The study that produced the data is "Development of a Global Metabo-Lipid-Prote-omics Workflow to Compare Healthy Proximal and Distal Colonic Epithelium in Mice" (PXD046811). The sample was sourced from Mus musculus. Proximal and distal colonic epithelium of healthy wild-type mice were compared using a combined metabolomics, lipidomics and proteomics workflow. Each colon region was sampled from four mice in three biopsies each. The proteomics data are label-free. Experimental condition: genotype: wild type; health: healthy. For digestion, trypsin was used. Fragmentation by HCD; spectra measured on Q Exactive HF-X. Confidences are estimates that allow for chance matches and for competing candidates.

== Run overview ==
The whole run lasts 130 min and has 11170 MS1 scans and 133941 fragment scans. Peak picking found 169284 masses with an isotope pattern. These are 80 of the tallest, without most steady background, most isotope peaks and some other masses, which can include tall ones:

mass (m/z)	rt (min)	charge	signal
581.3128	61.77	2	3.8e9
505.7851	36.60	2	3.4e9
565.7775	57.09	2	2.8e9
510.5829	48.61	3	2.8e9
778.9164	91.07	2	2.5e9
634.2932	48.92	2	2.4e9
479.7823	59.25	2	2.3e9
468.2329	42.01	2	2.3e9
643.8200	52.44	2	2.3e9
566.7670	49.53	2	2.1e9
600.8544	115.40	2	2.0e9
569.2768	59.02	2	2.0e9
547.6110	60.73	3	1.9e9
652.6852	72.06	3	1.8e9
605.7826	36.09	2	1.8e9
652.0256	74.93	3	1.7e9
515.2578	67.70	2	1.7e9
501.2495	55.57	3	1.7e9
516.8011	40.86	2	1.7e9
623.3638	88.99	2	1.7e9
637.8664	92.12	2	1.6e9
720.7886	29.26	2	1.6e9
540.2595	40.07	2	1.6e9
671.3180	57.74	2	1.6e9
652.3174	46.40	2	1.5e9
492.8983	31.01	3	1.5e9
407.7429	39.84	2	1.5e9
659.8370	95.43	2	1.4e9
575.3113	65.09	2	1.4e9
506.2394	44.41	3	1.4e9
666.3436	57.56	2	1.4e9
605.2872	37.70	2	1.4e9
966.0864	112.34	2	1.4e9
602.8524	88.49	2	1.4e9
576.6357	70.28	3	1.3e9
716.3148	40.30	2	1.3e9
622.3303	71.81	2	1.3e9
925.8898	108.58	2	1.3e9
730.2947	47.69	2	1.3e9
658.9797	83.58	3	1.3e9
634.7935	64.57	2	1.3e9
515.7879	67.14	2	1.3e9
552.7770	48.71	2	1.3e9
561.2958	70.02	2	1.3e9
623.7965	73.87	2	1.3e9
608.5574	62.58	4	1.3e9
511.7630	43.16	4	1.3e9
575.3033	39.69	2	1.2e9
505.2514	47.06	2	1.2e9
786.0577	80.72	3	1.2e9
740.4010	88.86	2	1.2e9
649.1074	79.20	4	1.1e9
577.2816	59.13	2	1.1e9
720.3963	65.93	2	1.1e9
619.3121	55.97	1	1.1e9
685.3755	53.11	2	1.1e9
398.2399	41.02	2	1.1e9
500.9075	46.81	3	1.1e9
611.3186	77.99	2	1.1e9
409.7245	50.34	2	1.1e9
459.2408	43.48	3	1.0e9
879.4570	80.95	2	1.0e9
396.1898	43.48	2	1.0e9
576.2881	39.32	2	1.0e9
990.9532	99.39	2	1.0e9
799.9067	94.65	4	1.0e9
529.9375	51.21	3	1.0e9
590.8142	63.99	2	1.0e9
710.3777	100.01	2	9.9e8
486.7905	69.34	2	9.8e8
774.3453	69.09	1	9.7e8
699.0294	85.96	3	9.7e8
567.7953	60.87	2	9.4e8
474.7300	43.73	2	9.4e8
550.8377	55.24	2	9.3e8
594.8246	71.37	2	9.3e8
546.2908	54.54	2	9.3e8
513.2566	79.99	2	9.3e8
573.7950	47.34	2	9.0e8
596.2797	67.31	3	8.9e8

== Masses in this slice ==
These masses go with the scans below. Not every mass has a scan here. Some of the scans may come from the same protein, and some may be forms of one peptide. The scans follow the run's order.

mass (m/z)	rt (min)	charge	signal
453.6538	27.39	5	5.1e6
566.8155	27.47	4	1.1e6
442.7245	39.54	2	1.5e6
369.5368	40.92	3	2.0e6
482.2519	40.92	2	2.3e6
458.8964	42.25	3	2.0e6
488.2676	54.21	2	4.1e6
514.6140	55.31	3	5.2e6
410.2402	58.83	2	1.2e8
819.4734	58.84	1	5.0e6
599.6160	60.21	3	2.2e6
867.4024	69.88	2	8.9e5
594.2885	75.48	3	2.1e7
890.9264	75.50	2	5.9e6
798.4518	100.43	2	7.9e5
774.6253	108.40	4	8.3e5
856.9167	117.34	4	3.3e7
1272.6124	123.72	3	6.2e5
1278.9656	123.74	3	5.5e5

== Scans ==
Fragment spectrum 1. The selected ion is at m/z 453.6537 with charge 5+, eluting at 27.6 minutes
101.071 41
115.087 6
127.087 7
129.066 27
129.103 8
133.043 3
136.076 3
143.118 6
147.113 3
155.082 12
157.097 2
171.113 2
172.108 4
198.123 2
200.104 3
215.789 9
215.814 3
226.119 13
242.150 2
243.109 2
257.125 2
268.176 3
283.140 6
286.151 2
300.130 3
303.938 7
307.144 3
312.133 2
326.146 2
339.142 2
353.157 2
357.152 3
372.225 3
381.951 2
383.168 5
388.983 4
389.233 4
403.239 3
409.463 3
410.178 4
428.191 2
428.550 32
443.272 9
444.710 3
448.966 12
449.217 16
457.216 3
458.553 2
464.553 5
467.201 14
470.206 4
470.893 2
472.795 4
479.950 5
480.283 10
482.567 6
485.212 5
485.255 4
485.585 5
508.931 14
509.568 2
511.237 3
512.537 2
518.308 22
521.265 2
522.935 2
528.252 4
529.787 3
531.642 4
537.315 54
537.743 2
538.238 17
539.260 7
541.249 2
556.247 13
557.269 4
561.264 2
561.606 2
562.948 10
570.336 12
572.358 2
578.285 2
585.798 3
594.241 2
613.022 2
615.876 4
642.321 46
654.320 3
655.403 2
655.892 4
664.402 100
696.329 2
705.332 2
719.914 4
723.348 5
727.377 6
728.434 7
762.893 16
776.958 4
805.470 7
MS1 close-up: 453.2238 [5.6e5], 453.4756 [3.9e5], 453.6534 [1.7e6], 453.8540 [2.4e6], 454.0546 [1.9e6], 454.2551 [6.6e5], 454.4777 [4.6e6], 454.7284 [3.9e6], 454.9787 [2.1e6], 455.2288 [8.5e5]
Candidate: AGAGGGGGAVGPQPSAKPRPKPPPR - 99%
Source protein: Centromere protein V (Cenpv, Q9CXS4)
Labelled peaks: {"y12²⁺": 664.402, "y15³⁺": 537.315, "a2": 101.071, "b2": 129.066, "y14³⁺": 518.308, "b9-H2O": 538.238, "b8-H2O": 467.201, "internal-PQ": 226.119, "b9": 556.247, "y16³⁺": 570.336, "internal-GP": 155.082, "y12³⁺": 443.272, "internal-VG-CO": 129.103, "y13²⁺": 728.434, "internal-GP-CO": 127.087, "y15²⁺": 805.470, "internal-AV-CO": 143.118, "internal-GPQ": 283.140, "b8": 485.212, "b7-H2O": 410.178, "y12-NH3²⁺": 655.892, "y11²⁺": 615.876, "a9": 528.252, "y8²⁺": 472.795, "y14²⁺": 776.958, "a3": 172.108, "y13-NH3²⁺": 719.914, "b3": 200.104, "a8": 457.216, "internal-PQ-CO": 198.123, "internal-GAGG": 243.109, "y10²⁺": 572.358, "internal-VG": 157.097, "b7": 428.191, "y12-H2O²⁺": 655.403, "y18³⁺": 613.022, "b4": 257.125, "internal-AV": 171.113, "b6-H2O": 353.157}

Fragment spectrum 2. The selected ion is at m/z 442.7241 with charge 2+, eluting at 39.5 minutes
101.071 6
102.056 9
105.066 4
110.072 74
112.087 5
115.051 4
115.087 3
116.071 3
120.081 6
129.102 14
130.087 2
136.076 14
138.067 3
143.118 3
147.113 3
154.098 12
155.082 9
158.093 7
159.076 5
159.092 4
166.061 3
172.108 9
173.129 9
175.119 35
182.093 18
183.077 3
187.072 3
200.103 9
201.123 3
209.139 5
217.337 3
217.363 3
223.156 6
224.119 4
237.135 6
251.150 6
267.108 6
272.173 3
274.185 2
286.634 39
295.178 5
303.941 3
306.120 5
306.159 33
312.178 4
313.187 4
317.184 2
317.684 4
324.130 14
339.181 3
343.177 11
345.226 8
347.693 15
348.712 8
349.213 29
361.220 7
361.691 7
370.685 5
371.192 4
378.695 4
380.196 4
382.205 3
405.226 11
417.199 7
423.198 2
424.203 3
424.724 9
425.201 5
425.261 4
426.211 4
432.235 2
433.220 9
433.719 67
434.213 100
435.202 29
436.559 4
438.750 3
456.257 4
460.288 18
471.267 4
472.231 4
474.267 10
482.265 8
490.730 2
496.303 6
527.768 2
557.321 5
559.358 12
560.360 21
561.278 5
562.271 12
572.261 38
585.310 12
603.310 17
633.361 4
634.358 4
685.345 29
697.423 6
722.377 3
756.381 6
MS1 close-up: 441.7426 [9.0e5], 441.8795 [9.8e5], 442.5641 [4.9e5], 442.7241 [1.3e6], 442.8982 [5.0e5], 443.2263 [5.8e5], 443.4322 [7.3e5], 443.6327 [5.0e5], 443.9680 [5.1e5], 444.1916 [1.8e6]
Candidate: QALHEMR - 99%
Source protein: Lamin-B1 (Lmnb1, P14733)
Labelled peaks: {"prec-NH3²⁺": 434.213, "imm H": 110.072, "prec-H2O²⁺": 433.719, "y4²⁺": 286.634, "y4": 572.261, "y1": 175.119, "y2": 306.159, "y3": 435.202, "y5": 685.345, "b2-H2O": 182.093, "y5²⁺": 343.177, "a2": 172.108, "b4-NH3": 433.220, "imm E": 102.056, "b2": 200.103, "y1-NH3": 158.093, "internal-LH-CO": 223.156, "internal-HE": 267.108, "y6": 756.381, "a1": 101.071, "internal-LH": 251.150, "b5-H2O": 561.278, "b3-H2O": 295.178, "imm R-NH3": 112.087, "y6²⁺": 378.695, "b3": 313.187, "internal-LHE": 380.196, "b2-NH3": 183.077, "b4-H2O": 432.235}

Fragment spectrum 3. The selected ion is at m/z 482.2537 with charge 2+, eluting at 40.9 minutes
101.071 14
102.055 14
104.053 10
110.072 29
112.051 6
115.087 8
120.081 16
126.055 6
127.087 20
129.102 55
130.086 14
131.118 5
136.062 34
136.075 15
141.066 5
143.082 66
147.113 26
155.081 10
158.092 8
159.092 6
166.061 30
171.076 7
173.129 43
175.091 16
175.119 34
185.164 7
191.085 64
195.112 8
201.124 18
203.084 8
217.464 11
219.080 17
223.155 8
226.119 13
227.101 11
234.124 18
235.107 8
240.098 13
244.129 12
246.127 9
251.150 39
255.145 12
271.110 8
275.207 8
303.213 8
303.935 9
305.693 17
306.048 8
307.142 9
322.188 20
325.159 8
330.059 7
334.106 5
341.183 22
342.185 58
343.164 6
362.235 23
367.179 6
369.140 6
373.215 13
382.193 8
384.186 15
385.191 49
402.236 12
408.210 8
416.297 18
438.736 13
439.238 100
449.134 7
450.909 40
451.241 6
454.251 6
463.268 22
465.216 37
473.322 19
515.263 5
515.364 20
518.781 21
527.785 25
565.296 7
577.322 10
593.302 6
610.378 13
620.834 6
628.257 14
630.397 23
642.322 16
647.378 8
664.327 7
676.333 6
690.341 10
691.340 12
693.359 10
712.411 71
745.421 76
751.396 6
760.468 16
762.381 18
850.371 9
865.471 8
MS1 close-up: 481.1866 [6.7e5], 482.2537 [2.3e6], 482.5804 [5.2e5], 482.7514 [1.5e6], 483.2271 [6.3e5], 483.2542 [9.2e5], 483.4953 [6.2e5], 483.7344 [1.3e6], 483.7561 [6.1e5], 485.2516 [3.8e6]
Candidate: SMDDVIKR - 90%
Source protein: Aldehyde dehydrogenase, cytosolic 1 (Aldh1a7, O35945)
Labelled peaks: {"y6": 745.421, "a2": 191.085, "y1": 175.119, "y5": 630.397, "y4": 515.364, "y3": 416.297, "b2": 219.080, "y6²⁺": 373.215, "y7²⁺": 438.736, "imm M": 104.053, "y1-NH3": 158.092, "y2": 303.213, "b4": 449.134, "b3": 334.106}

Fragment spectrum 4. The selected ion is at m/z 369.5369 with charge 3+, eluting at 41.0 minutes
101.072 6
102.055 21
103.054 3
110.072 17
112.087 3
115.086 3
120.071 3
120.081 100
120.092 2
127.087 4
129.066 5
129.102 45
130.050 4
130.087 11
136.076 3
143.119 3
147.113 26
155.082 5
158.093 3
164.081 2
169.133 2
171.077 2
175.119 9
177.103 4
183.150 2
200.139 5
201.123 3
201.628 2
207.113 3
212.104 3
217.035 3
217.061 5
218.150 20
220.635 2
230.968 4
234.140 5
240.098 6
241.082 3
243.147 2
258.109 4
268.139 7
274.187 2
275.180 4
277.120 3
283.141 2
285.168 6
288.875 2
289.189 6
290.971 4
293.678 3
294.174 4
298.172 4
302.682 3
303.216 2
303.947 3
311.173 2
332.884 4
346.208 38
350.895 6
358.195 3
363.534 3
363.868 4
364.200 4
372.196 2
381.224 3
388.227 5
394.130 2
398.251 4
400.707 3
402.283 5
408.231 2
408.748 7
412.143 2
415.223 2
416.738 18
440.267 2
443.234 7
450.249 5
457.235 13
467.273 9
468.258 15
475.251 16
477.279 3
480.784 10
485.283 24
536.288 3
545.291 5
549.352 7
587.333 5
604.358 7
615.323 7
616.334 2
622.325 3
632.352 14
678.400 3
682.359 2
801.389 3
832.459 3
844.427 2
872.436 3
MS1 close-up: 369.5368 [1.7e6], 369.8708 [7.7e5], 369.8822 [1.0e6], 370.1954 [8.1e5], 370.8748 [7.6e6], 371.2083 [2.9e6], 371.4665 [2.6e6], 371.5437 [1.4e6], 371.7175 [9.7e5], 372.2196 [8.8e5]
Candidate: QRLSFEGAAK - 99%
Source protein: Centromere protein V (Cenpv, Q9CXS4)
Labelled peaks: {"imm F": 120.081, "y1-H2O": 129.102, "y4": 346.208, "y1": 147.113, "b4": 485.283, "imm E": 102.055, "y2": 218.150, "y5": 475.251, "b4-NH3": 468.258, "b5": 632.352, "y1-NH3": 130.087, "b4-H2O": 467.273, "b5-NH3": 615.323, "b2-NH3": 268.139, "a5": 604.358, "internal-EGA-H2O": 240.098, "y3": 289.189, "a1": 101.072, "b2": 285.168, "b4-H2O²⁺": 234.140, "internal-GA": 129.066, "y2-H2O": 200.139, "prec-H2O³⁺ M+2": 364.200, "b3": 398.251, "internal-EGA": 258.109, "prec-H2O³⁺ M+1": 363.868, "y6": 622.325, "b3-NH3": 381.224, "prec-H2O³⁺": 363.534, "imm R-NH3": 112.087, "internal-FE": 277.120, "b7-H2O²⁺": 400.707, "b7-NH3": 801.389, "y2-NH3": 201.123, "b4²⁺": 243.147, "b6-H2O²⁺": 372.196}

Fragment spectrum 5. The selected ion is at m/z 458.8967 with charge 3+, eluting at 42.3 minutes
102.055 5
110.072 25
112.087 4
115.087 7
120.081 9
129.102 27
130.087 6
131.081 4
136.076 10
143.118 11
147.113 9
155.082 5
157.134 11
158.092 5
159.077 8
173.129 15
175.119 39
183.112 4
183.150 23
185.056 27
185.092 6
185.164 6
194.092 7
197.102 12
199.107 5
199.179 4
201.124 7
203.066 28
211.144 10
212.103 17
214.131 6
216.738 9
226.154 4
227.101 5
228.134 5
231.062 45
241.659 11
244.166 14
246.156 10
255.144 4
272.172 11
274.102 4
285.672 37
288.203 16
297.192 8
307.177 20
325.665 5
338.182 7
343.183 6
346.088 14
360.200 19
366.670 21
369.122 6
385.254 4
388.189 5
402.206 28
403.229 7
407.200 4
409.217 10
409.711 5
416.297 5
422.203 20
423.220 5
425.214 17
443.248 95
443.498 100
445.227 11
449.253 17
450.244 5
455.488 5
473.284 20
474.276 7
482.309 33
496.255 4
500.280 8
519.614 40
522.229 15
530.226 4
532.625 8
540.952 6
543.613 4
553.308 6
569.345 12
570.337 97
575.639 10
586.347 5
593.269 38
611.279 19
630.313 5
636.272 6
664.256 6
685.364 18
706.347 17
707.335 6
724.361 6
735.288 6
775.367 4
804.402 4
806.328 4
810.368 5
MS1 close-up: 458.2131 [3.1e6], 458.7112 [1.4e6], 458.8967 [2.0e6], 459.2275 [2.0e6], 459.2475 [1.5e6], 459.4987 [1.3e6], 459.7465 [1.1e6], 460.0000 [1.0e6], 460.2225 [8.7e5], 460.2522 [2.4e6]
Candidate: SKMDSDAASPLPR - 90%
Source protein: Pleckstrin homology-like domain family B member 1 (Phldb1, Q6PDH0)
Labelled peaks: {"y1": 175.119, "y4": 482.309, "y5": 569.345, "y4²⁺": 241.659, "y2": 272.172, "b7": 735.288, "b6": 664.256, "y1-NH3": 158.092, "b2-NH3": 199.107, "b8": 806.328, "y2-NH3": 255.144, "y3": 385.254, "imm R-NH3": 112.087}
Apparently also in the isolation window: DDDPLNAR, 2+, precursor 458.21. Ions: b2 231.062, y2 246.156, b3 346.088, y3 360.200, y4 473.284, y5 570.337, y6 685.364

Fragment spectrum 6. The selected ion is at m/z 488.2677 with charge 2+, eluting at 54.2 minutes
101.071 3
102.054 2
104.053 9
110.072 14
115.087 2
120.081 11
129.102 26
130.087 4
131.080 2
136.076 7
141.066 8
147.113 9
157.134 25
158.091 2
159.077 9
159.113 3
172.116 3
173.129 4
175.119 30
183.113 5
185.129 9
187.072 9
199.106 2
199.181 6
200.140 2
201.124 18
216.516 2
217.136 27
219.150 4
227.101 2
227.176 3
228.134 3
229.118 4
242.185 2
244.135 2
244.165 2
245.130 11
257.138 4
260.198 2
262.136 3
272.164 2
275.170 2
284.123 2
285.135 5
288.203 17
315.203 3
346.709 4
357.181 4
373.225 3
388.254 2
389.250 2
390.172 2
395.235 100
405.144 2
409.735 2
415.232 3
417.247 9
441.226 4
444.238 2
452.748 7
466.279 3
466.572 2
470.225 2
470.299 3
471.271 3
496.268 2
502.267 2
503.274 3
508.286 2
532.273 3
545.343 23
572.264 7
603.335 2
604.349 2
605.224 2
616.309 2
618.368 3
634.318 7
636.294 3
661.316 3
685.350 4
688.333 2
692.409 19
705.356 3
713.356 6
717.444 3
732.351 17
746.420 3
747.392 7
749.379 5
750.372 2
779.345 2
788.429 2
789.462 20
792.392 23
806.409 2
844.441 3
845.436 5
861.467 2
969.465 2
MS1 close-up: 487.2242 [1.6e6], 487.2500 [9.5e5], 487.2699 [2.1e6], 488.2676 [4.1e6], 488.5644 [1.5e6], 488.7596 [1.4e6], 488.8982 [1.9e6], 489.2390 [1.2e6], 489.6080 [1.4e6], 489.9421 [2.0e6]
Candidate: ADPFKELR - 99%
Source protein: Delta-sarcoglycan (Sgcd, P82347)
Labelled peaks: {"y6²⁺": 395.235, "y1": 175.119, "y4": 545.343, "y6": 789.462, "y5": 692.409, "y2": 288.203, "imm F": 120.081, "a2": 159.077, "y3": 417.247, "b2": 187.072, "y7²⁺": 452.748, "y5²⁺": 346.709, "internal-PFK": 373.225, "b3": 284.123, "y1-NH3": 158.091, "internal-PFKE": 502.267, "b6": 688.333, "y7-NH3²⁺": 444.238, "imm E": 102.054}
Apparently also in the isolation window: MLAEDELR, 2+, precursor 488.74. Ions: b2 245.130, y4 532.273, y5 661.316, y6 732.351, y7 845.436

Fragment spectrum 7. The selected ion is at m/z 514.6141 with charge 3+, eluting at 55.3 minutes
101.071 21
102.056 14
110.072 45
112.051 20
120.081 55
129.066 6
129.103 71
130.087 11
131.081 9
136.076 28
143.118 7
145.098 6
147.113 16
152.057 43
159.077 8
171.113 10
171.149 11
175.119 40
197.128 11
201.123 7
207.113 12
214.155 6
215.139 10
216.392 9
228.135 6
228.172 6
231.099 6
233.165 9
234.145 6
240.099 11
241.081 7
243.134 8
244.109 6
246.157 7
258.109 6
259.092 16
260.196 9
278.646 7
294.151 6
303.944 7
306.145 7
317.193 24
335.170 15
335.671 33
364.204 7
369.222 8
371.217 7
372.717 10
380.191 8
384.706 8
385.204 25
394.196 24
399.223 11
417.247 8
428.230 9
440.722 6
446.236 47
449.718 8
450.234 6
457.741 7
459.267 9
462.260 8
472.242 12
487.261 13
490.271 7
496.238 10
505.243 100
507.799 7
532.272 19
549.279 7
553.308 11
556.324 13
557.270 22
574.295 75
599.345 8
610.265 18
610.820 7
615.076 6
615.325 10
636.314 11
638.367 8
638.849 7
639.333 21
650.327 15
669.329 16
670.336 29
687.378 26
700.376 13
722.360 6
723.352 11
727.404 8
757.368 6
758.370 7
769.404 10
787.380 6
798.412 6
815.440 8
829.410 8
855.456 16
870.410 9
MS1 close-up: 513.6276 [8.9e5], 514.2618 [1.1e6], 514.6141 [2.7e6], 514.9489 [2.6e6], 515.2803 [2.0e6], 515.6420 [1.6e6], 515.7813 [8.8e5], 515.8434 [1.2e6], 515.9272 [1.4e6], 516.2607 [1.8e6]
Candidate: VKELEQQLQEAAR - 99%
Source protein: Pleckstrin homology-like domain family B member 1 (Phldb1, Q6PDH0)
Labelled peaks: {"y5": 574.295, "y4": 446.236, "y1": 175.119, "y6": 687.378, "y3": 317.193, "y5-NH3": 557.270, "imm Q": 101.071, "b7": 855.456, "imm E": 102.056, "y7-H2O²⁺": 399.223, "b7²⁺": 428.230, "b6": 727.404, "b5": 599.345, "y7": 815.440, "y5-H2O²⁺": 278.646, "b6²⁺": 364.204, "y2": 246.157, "b2": 228.172, "y7-NH3": 798.412}

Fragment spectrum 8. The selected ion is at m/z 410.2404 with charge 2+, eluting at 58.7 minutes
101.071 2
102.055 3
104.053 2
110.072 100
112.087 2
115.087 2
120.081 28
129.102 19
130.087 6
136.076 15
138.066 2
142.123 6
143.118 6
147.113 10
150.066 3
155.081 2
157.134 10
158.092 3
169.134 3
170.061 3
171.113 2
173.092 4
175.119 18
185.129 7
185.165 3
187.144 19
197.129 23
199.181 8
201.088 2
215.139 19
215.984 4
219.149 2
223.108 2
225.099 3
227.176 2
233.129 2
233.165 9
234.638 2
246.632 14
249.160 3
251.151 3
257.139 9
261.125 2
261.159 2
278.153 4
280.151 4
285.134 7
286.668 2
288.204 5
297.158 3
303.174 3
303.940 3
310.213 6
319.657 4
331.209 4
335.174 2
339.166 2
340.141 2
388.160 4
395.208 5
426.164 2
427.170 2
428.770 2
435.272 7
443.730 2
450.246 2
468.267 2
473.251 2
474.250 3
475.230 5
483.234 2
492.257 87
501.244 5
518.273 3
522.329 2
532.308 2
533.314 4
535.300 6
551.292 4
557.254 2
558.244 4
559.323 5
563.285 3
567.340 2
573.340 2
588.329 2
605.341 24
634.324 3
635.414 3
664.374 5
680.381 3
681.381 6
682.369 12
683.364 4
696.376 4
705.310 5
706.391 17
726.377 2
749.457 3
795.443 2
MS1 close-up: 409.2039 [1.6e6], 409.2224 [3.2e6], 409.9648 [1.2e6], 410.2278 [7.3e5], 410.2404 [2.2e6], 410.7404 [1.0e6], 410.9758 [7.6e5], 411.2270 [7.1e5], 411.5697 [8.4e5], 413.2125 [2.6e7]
Candidate: ITIPYGR - 99%
Source protein: Nuclear RNA export factor 1 (Nxf1, Q99JX7)
Labelled peaks: {"y4": 492.257, "y5": 605.341, "b2-H2O": 197.129, "b2": 215.139, "a2": 187.144, "y1": 175.119, "y6": 706.391, "imm Y": 136.076, "y4²⁺": 246.632, "b3-H2O": 310.213, "y4-NH3": 475.230, "y3": 395.208, "y4-H2O": 474.250, "y1-NH3": 158.092, "y5²⁺": 303.174, "imm R-NH3": 112.087}

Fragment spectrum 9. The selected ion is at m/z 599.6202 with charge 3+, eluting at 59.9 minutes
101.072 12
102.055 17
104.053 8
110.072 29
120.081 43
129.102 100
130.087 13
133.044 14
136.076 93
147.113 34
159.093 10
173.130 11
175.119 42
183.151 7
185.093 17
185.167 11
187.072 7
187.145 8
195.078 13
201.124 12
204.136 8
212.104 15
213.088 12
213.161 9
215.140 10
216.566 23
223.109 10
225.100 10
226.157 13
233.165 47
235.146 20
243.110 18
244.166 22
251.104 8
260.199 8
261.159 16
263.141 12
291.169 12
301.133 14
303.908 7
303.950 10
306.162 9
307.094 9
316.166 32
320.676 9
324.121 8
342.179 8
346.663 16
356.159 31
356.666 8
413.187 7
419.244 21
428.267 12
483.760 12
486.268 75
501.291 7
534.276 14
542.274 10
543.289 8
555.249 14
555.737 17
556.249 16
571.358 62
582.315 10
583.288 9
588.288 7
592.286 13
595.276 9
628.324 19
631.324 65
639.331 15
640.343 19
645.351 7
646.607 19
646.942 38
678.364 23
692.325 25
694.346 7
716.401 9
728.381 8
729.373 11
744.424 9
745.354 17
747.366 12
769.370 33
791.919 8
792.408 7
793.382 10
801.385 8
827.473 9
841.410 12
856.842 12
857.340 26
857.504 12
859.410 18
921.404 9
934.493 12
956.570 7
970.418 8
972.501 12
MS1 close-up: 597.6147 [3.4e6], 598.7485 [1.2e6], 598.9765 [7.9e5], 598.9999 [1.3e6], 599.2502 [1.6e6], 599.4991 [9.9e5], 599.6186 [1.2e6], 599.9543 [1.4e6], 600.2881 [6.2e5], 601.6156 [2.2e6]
Candidate: NPEISHM(+15.99)LNNPDIMR - 99%
Source protein: Ubiquilin-1 (Ubqln1, Q8R317)
Labelled peaks: {"y5": 631.324, "y1": 175.119, "y5²⁺": 316.166, "imm H": 110.072, "y3": 419.244, "y7": 859.410, "imm E": 102.055, "b2": 212.104, "y4": 534.276, "b2-NH3": 195.078, "y8": 972.501, "y7-H2O": 841.410, "y13²⁺": 793.382, "y2": 306.162, "b8-NH3": 921.404, "b3-NH3": 324.121, "imm M": 104.053, "b7²⁺": 413.187}

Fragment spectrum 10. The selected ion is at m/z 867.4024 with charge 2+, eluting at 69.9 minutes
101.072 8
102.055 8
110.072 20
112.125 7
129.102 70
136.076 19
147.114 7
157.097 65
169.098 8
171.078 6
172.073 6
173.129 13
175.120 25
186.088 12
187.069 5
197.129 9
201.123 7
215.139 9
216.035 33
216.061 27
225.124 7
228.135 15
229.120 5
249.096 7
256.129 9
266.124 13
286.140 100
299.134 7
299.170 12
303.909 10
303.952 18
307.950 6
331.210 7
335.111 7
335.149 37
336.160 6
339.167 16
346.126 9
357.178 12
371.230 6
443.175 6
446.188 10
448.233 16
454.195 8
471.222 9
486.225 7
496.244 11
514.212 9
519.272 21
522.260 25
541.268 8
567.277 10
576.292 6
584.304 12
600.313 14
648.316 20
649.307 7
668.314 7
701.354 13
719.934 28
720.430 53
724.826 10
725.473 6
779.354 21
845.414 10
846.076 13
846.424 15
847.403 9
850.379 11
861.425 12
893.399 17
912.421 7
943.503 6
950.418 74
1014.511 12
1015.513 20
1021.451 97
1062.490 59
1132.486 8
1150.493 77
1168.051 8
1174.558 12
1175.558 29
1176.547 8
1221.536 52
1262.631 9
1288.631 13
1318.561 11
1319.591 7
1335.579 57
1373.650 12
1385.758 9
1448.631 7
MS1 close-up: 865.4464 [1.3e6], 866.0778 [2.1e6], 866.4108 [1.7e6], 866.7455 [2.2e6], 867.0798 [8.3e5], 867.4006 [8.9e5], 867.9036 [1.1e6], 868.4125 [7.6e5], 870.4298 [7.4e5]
Candidate: GVEINAEAGNMEAIC(+57.02)R - 99%
Source protein: Delta-sarcoglycan (Sgcd, P82347)
Labelled peaks: {"b3": 286.140, "y9": 1021.451, "y10": 1150.493, "y8": 950.418, "a2": 129.102, "b2": 157.097, "y12": 1335.579, "y11": 1221.536, "y2": 335.149, "y1": 175.120, "y4": 519.272, "y6": 779.354, "y5": 648.316, "y7": 893.399, "y3": 448.233, "internal-EIN-H2O": 339.167, "internal-IN": 228.135, "internal-INA": 299.170, "b6": 584.304, "internal-NA": 186.088, "internal-EIN": 357.178, "y12-NH3": 1318.561, "b5-NH3": 496.244, "b6-NH3": 567.277, "y10-H2O": 1132.486, "imm E": 102.055, "internal-VE-CO": 201.123, "internal-GN": 172.073, "internal-VE": 229.120}

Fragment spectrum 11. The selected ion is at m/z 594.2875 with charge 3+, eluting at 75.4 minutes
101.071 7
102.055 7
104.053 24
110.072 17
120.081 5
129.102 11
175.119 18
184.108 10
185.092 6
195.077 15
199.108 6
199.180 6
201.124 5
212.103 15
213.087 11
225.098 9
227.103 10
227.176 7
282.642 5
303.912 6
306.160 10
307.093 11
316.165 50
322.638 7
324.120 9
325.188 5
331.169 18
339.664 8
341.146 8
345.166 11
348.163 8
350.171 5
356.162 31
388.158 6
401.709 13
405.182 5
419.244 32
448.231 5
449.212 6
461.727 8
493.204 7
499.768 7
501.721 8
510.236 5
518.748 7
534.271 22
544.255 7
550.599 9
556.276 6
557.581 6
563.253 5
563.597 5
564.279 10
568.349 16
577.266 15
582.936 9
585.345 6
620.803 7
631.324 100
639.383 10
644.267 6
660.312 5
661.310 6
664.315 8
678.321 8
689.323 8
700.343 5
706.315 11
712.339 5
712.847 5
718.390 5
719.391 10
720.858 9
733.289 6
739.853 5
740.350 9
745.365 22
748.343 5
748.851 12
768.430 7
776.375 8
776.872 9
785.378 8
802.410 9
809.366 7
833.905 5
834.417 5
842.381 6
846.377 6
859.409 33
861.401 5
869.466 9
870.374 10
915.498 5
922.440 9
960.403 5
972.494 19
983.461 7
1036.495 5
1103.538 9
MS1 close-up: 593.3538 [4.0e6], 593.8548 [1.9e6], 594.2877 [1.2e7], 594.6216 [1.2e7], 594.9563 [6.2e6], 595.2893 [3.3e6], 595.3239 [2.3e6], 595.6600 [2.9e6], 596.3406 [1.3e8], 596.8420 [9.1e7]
Compared with scan 9, the neutral mass is about 16.00 Da lighter. Shared peaks include that scan's y1, y2, y3, y4, y5, y5²⁺, y7 and y8. Moved by the same mass, divided by the ion's charge: that scan's b7²⁺ to 405.182, y13²⁺ to 785.378.
Candidate: NPEISHMLNNPDIMR - 99%
Source protein: Ubiquilin-1 (Ubqln1, Q8R317)
Labelled peaks: {"y5": 631.324, "y5²⁺": 316.165, "y7": 859.409, "y3": 419.244, "imm M": 104.053, "y6": 745.365, "y4": 534.271, "y8": 972.494, "y1": 175.119, "imm H": 110.072, "b2": 212.103, "b2-NH3": 195.077, "internal-PD": 213.087, "internal-PEISH": 564.279, "a2": 184.108, "y2": 306.160, "internal-PE": 227.103, "y9": 1103.538, "b8": 922.440, "y13-NH3²⁺": 776.872, "y12²⁺": 720.858, "internal-SH": 225.098, "b3-NH3": 324.120, "b6": 678.321, "y13-H2O²⁺": 776.375, "b6²⁺": 339.664, "y13²⁺": 785.378, "y11²⁺": 664.315, "b8²⁺": 461.727, "b3": 341.146, "imm E": 102.055, "b9²⁺": 518.748, "y10²⁺": 620.803, "b7": 809.366, "y14³⁺": 556.276, "internal-PD-CO": 185.092, "internal-PE-CO": 199.108, "y7-NH3": 842.381, "internal-IS": 201.124, "b6-H2O": 660.312, "y14²⁺": 833.905, "b7²⁺": 405.182, "b9": 1036.495, "y12-NH3²⁺ M+1": 712.847, "b9-NH3²⁺": 510.236, "y12-NH3²⁺": 712.339}

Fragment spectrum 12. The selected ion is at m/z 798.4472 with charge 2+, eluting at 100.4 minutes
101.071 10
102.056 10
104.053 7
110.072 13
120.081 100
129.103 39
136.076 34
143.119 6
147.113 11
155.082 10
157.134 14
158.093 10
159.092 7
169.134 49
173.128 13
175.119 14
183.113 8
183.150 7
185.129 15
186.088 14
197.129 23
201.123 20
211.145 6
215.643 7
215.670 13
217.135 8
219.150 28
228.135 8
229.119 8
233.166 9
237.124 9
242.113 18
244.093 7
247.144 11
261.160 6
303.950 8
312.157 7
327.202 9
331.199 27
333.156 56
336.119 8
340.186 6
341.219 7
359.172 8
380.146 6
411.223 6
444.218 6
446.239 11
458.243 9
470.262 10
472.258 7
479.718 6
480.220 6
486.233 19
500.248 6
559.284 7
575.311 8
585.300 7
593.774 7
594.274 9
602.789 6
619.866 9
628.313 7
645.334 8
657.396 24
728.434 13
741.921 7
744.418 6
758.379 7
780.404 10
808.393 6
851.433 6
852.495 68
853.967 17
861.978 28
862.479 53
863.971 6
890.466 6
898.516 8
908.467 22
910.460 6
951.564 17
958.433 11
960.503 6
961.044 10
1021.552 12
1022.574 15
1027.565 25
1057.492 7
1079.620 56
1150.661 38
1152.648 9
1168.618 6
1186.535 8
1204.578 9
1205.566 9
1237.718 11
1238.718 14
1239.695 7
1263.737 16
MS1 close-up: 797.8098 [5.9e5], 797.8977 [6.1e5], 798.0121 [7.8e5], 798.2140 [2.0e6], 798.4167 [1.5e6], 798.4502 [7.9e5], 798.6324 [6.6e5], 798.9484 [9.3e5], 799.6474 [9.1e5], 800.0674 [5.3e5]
Candidate: NAFLAGAVPVVLGPDR - 99%
Source protein: Alpha-(1,3)-fucosyltransferase 4 (Fut4, Q11127)
Labelled peaks: {"imm F": 120.081, "y8": 852.495, "y11": 1079.620, "b3": 333.156, "y12": 1150.661, "y9": 951.564, "y13": 1263.737, "b11-NH3": 1022.574, "y1": 175.119, "b2": 186.088, "b4": 446.239, "a2": 158.093, "internal-GAV": 228.135, "b7": 645.334, "b7-NH3": 628.313, "y4": 444.218, "b5-NH3": 500.248}
Apparently also in the isolation window: FVPREEGPYEVEVTYDGVPVPGSPFPLEAVAPTKPSK, 5+, precursor 797.81. Ions: y1 147.113, b2 247.144, y3 331.199, y6 657.396, y7 728.434, b6 758.379, y12 1237.718

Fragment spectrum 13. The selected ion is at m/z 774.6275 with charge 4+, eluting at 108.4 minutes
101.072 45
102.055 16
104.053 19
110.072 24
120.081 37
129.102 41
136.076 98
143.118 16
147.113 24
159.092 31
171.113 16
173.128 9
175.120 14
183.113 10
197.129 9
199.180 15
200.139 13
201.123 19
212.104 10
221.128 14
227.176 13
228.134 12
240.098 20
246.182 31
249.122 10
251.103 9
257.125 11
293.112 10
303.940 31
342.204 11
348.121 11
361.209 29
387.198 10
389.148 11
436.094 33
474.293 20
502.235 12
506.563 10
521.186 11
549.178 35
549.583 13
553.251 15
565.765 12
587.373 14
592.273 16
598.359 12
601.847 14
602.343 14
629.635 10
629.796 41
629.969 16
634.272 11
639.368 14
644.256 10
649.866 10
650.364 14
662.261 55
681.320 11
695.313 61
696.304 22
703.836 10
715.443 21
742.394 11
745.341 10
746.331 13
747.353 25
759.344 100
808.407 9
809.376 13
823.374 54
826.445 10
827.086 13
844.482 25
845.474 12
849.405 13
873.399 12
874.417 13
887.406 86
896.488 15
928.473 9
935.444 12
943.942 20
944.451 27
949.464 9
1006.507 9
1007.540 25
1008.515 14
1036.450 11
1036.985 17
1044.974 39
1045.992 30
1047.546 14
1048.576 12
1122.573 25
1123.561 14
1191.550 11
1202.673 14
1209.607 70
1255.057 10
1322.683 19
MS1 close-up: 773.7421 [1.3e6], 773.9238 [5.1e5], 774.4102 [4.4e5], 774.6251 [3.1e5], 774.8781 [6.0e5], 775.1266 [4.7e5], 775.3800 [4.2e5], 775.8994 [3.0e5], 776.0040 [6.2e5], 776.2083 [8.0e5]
Candidate: EREMAEIRDQMQQQLSDYEQLLDVK - 99%
Source protein: Lamin-B1 (Lmnb1, P14733)
Labelled peaks: {"b12²⁺": 759.344, "imm Y": 136.076, "b14²⁺": 887.406, "y10": 1209.607, "b11²⁺": 695.313, "b13²⁺": 823.374, "imm Q": 101.072, "b10²⁺": 629.796, "y1-H2O": 129.102, "b17²⁺": 1044.974, "y2": 246.182, "y3": 361.209, "b15²⁺ M+1": 944.451, "y8": 1007.540, "y9": 1122.573, "y7": 844.482, "y1": 147.113, "y6": 715.443, "y4": 474.293, "b15²⁺": 943.942, "y11": 1322.683, "imm M": 104.053, "internal-LS": 201.123, "a1": 102.055, "b15³⁺ M+1": 629.969, "internal-LL-CO": 199.180, "y5": 587.373, "internal-LL": 227.176, "y20³⁺": 827.086, "b9²⁺": 565.765, "b15-NH3²⁺": 935.444, "internal-QQ": 257.125, "b17-NH3²⁺": 1036.450, "internal-LLD": 342.204, "internal-LS-H2O": 183.113, "b15³⁺": 629.635, "b20²⁺": 1255.057, "internal-YE": 293.112, "b12³⁺": 506.563, "a3": 387.198, "internal-LS-CO": 173.128}

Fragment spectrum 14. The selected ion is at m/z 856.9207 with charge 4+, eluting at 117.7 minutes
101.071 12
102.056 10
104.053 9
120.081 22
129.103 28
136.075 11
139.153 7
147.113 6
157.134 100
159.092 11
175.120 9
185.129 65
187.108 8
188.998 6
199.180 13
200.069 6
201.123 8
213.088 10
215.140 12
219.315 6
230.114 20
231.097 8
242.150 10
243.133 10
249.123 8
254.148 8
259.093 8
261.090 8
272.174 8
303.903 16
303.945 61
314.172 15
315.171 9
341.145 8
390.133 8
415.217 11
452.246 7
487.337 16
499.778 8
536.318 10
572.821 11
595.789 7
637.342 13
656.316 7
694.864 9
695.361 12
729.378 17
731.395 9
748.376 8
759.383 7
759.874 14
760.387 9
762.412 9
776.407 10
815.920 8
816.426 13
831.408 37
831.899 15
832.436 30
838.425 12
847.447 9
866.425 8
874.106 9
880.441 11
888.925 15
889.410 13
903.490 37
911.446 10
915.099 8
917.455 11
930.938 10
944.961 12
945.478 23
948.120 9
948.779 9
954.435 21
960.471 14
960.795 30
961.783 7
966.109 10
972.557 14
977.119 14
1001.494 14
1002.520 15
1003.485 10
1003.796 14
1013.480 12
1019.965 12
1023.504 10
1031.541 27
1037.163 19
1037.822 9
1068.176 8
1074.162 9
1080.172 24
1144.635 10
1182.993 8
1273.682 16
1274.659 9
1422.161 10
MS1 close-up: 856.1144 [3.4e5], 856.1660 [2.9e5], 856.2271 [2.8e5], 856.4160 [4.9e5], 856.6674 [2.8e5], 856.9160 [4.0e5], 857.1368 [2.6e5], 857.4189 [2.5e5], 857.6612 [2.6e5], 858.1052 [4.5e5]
Candidate: DVTVHPLPLVSDIMMDPLEASGLC(+57.02)TSSHQFK - 90%
Source protein: Adhesion G protein-coupled receptor F5 (Adgrf5, G5E8Q8)
Labelled peaks: {"y15²⁺": 831.408, "y1-H2O": 129.103, "imm F": 120.081, "y17²⁺": 954.435, "y28³⁺": 1037.163, "b12": 1273.682, "y16²⁺": 888.925, "b9": 972.557, "b15-H2O²⁺ M+1": 816.426, "b12²⁺": 637.342, "y18²⁺": 1019.965, "imm Q": 101.071, "b4": 415.217, "imm E": 102.056, "b10²⁺": 536.318, "b7": 762.412, "imm M": 104.053, "y4³⁺": 187.108, "b15-H2O²⁺": 815.920, "y1": 147.113}
Apparently also in the isolation window: ALETQMEEMKTQLEELEDELQATEDAKLR, 4+, precursor 856.17. Ions: y1 175.120, b2 185.129, b3 314.172, y4 487.337, y8 903.490, y10 1144.635

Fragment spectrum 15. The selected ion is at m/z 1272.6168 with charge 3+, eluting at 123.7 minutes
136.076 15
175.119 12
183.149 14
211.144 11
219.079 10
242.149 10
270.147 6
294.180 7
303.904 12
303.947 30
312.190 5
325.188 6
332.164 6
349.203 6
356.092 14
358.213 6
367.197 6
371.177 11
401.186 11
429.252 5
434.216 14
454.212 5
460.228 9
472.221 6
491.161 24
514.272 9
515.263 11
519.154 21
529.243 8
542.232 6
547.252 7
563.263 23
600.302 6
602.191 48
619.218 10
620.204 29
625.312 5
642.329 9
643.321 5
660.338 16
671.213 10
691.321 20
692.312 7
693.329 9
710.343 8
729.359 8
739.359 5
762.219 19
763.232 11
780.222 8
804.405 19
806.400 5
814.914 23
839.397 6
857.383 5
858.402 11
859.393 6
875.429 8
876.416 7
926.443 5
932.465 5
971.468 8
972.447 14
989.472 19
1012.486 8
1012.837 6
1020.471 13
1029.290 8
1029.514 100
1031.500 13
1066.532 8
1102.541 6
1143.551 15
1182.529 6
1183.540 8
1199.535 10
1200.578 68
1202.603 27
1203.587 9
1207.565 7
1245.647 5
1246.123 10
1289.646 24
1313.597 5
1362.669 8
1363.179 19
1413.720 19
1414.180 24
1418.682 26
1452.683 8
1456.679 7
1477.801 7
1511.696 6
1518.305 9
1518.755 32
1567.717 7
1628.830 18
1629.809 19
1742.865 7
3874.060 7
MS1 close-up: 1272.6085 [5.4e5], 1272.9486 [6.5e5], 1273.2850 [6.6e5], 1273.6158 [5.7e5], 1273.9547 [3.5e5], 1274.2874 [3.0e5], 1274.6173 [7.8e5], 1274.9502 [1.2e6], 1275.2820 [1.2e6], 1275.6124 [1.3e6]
Candidate: SMLQSLSQNPDLAAQMMLNNPLFAGNPQLQEQMR - 99%
Source protein: Ubiquilin-1 (Ubqln1, Q8R317)
Labelled peaks: {"y8": 1029.514, "y10": 1200.578, "y12": 1418.682, "y25²⁺": 1414.180, "y4": 563.263, "y14²⁺": 814.914, "y5": 691.321, "b9": 989.472, "y6": 804.405, "y14": 1628.830, "b6": 660.338, "y9": 1143.551, "y3": 434.216, "internal-PL-CO": 183.149, "b9-NH3": 972.447, "y1": 175.119, "internal-PL": 211.144, "b8-NH3": 858.402, "y8²⁺": 515.263, "b2": 219.079, "internal-LQ": 242.149, "b4": 460.228, "b6-H2O": 642.329, "y8-NH3": 1012.486, "b11-H2O": 1183.540, "b8": 875.429, "b7-H2O": 729.359, "b9-H2O": 971.468, "b5-H2O": 529.243, "b5": 547.252, "y21-NH3²⁺": 1207.565, "y15": 1742.865, "b3": 332.164, "internal-PLF": 358.213, "internal-NPL": 325.188, "b6-NH3": 643.321, "y7": 932.465, "internal-PLFA": 429.252, "y14-NH3²⁺": 806.400}

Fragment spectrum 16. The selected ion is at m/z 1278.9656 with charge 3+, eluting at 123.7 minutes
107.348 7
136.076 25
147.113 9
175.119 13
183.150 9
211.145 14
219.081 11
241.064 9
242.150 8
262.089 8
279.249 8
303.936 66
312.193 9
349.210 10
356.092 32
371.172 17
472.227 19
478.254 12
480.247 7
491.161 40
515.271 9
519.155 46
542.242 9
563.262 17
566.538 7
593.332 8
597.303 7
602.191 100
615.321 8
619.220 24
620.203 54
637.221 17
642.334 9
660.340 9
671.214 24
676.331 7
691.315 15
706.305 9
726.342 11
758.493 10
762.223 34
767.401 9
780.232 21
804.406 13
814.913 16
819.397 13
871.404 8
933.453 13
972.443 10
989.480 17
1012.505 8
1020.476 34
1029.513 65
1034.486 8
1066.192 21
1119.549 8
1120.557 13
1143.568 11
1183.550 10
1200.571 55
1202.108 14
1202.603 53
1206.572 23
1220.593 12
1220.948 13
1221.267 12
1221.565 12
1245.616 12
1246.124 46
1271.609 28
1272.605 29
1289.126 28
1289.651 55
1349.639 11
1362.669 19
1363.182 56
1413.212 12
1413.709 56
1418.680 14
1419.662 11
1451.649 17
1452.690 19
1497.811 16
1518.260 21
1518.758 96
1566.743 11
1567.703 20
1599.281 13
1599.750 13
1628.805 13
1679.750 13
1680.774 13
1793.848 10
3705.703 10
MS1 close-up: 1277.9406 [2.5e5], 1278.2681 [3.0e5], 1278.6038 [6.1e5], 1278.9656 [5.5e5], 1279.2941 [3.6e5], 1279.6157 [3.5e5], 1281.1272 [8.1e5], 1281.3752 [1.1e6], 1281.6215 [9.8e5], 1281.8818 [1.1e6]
Candidate: SMLQSLSQNP(+15.99)DLAAQMMLNNPLFAGNPQLQEQMR at M+3 - 35%; SMLQSLSQNPDLAAQMM(+15.99)LNNPLFAGNPQLQEQMR at M+3 - 30%; SMLQSLSQNPDLAAQM(+15.99)MLNNPLFAGNPQLQEQMR at M+3 - 20%
Source protein: Ubiquilin-1 (Ubqln1, Q8R317)
Labelled peaks (top candidate): {"y8": 1029.513, "y10": 1200.571, "y11 M+1": 1272.605, "y11": 1271.609, "y4": 563.262, "b9": 989.480, "y14²⁺": 814.913, "y5": 691.315, "y12": 1418.680, "y6": 804.406, "y1": 175.119, "y14": 1628.805, "b2": 219.081, "y9": 1143.568, "b9-NH3": 972.443, "y10-NH3": 1183.550, "b6-H2O": 642.334, "b6": 660.340, "y8-NH3": 1012.505}

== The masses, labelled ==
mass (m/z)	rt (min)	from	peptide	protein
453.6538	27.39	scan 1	AGAGGGGGAVGPQPSAKPRPKPPPR	Cenpv
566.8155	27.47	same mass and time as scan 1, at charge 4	AGAGGGGGAVGPQPSAKPRPKPPPR	Cenpv
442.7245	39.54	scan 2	QALHEMR	Lmnb1
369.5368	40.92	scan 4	QRLSFEGAAK	Cenpv
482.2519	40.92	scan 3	SMDDVIKR	Aldh1a7
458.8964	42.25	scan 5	SKMDSDAASPLPR	Phldb1
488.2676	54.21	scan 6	ADPFKELR	Sgcd
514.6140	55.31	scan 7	VKELEQQLQEAAR	Phldb1
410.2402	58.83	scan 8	ITIPYGR	Nxf1
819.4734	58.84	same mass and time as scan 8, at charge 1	ITIPYGR	Nxf1
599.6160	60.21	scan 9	NPEISHM(+15.99)LNNPDIMR	Ubqln1
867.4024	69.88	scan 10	GVEINAEAGNMEAIC(+57.02)R	Sgcd
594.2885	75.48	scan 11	NPEISHMLNNPDIMR	Ubqln1
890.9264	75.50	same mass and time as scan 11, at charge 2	NPEISHMLNNPDIMR	Ubqln1
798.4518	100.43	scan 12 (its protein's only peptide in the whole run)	NAFLAGAVPVVLGPDR	Fut4 (rests on one peptide)
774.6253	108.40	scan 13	EREMAEIRDQMQQQLSDYEQLLDVK	Lmnb1
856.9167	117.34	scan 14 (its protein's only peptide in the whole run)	DVTVHPLPLVSDIMMDPLEASGLC(+57.02)TSSHQFK	Adgrf5 (rests on one peptide)
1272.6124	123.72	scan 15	SMLQSLSQNPDLAAQMMLNNPLFAGNPQLQEQMR	Ubqln1
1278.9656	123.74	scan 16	SMLQSLSQNP(+15.99)DLAAQMMLNNPLFAGNPQLQEQMR at M+3 (site uncertain)	Ubqln1

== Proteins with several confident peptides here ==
- Scans 1 and 4: 2 peptides of Centromere protein V (Cenpv, Q9CXS4). These scans cover residues 40-64 and 102-111 of its 252 residues.
- Scans 2 and 13: 2 peptides of Lamin-B1 (Lmnb1, P14733). These scans cover residues 245-251 and 344-368 of its 588 residues.
- Scans 5 and 7: 2 peptides of Pleckstrin homology-like domain family B member 1 (Phldb1, Q6PDH0). These scans cover residues 739-751 and 968-980 of its 1371 residues.
- Scans 6 and 10: 2 peptides of Delta-sarcoglycan (Sgcd, P82347). These scans cover residues 184-191 and 206-221 of its 289 residues.
- Scans 9, 11, 15 and 16: 2 peptides of Ubiquilin-1 (Ubqln1, Q8R317). These scans cover residues 213-227 and 396-429 of its 582 residues.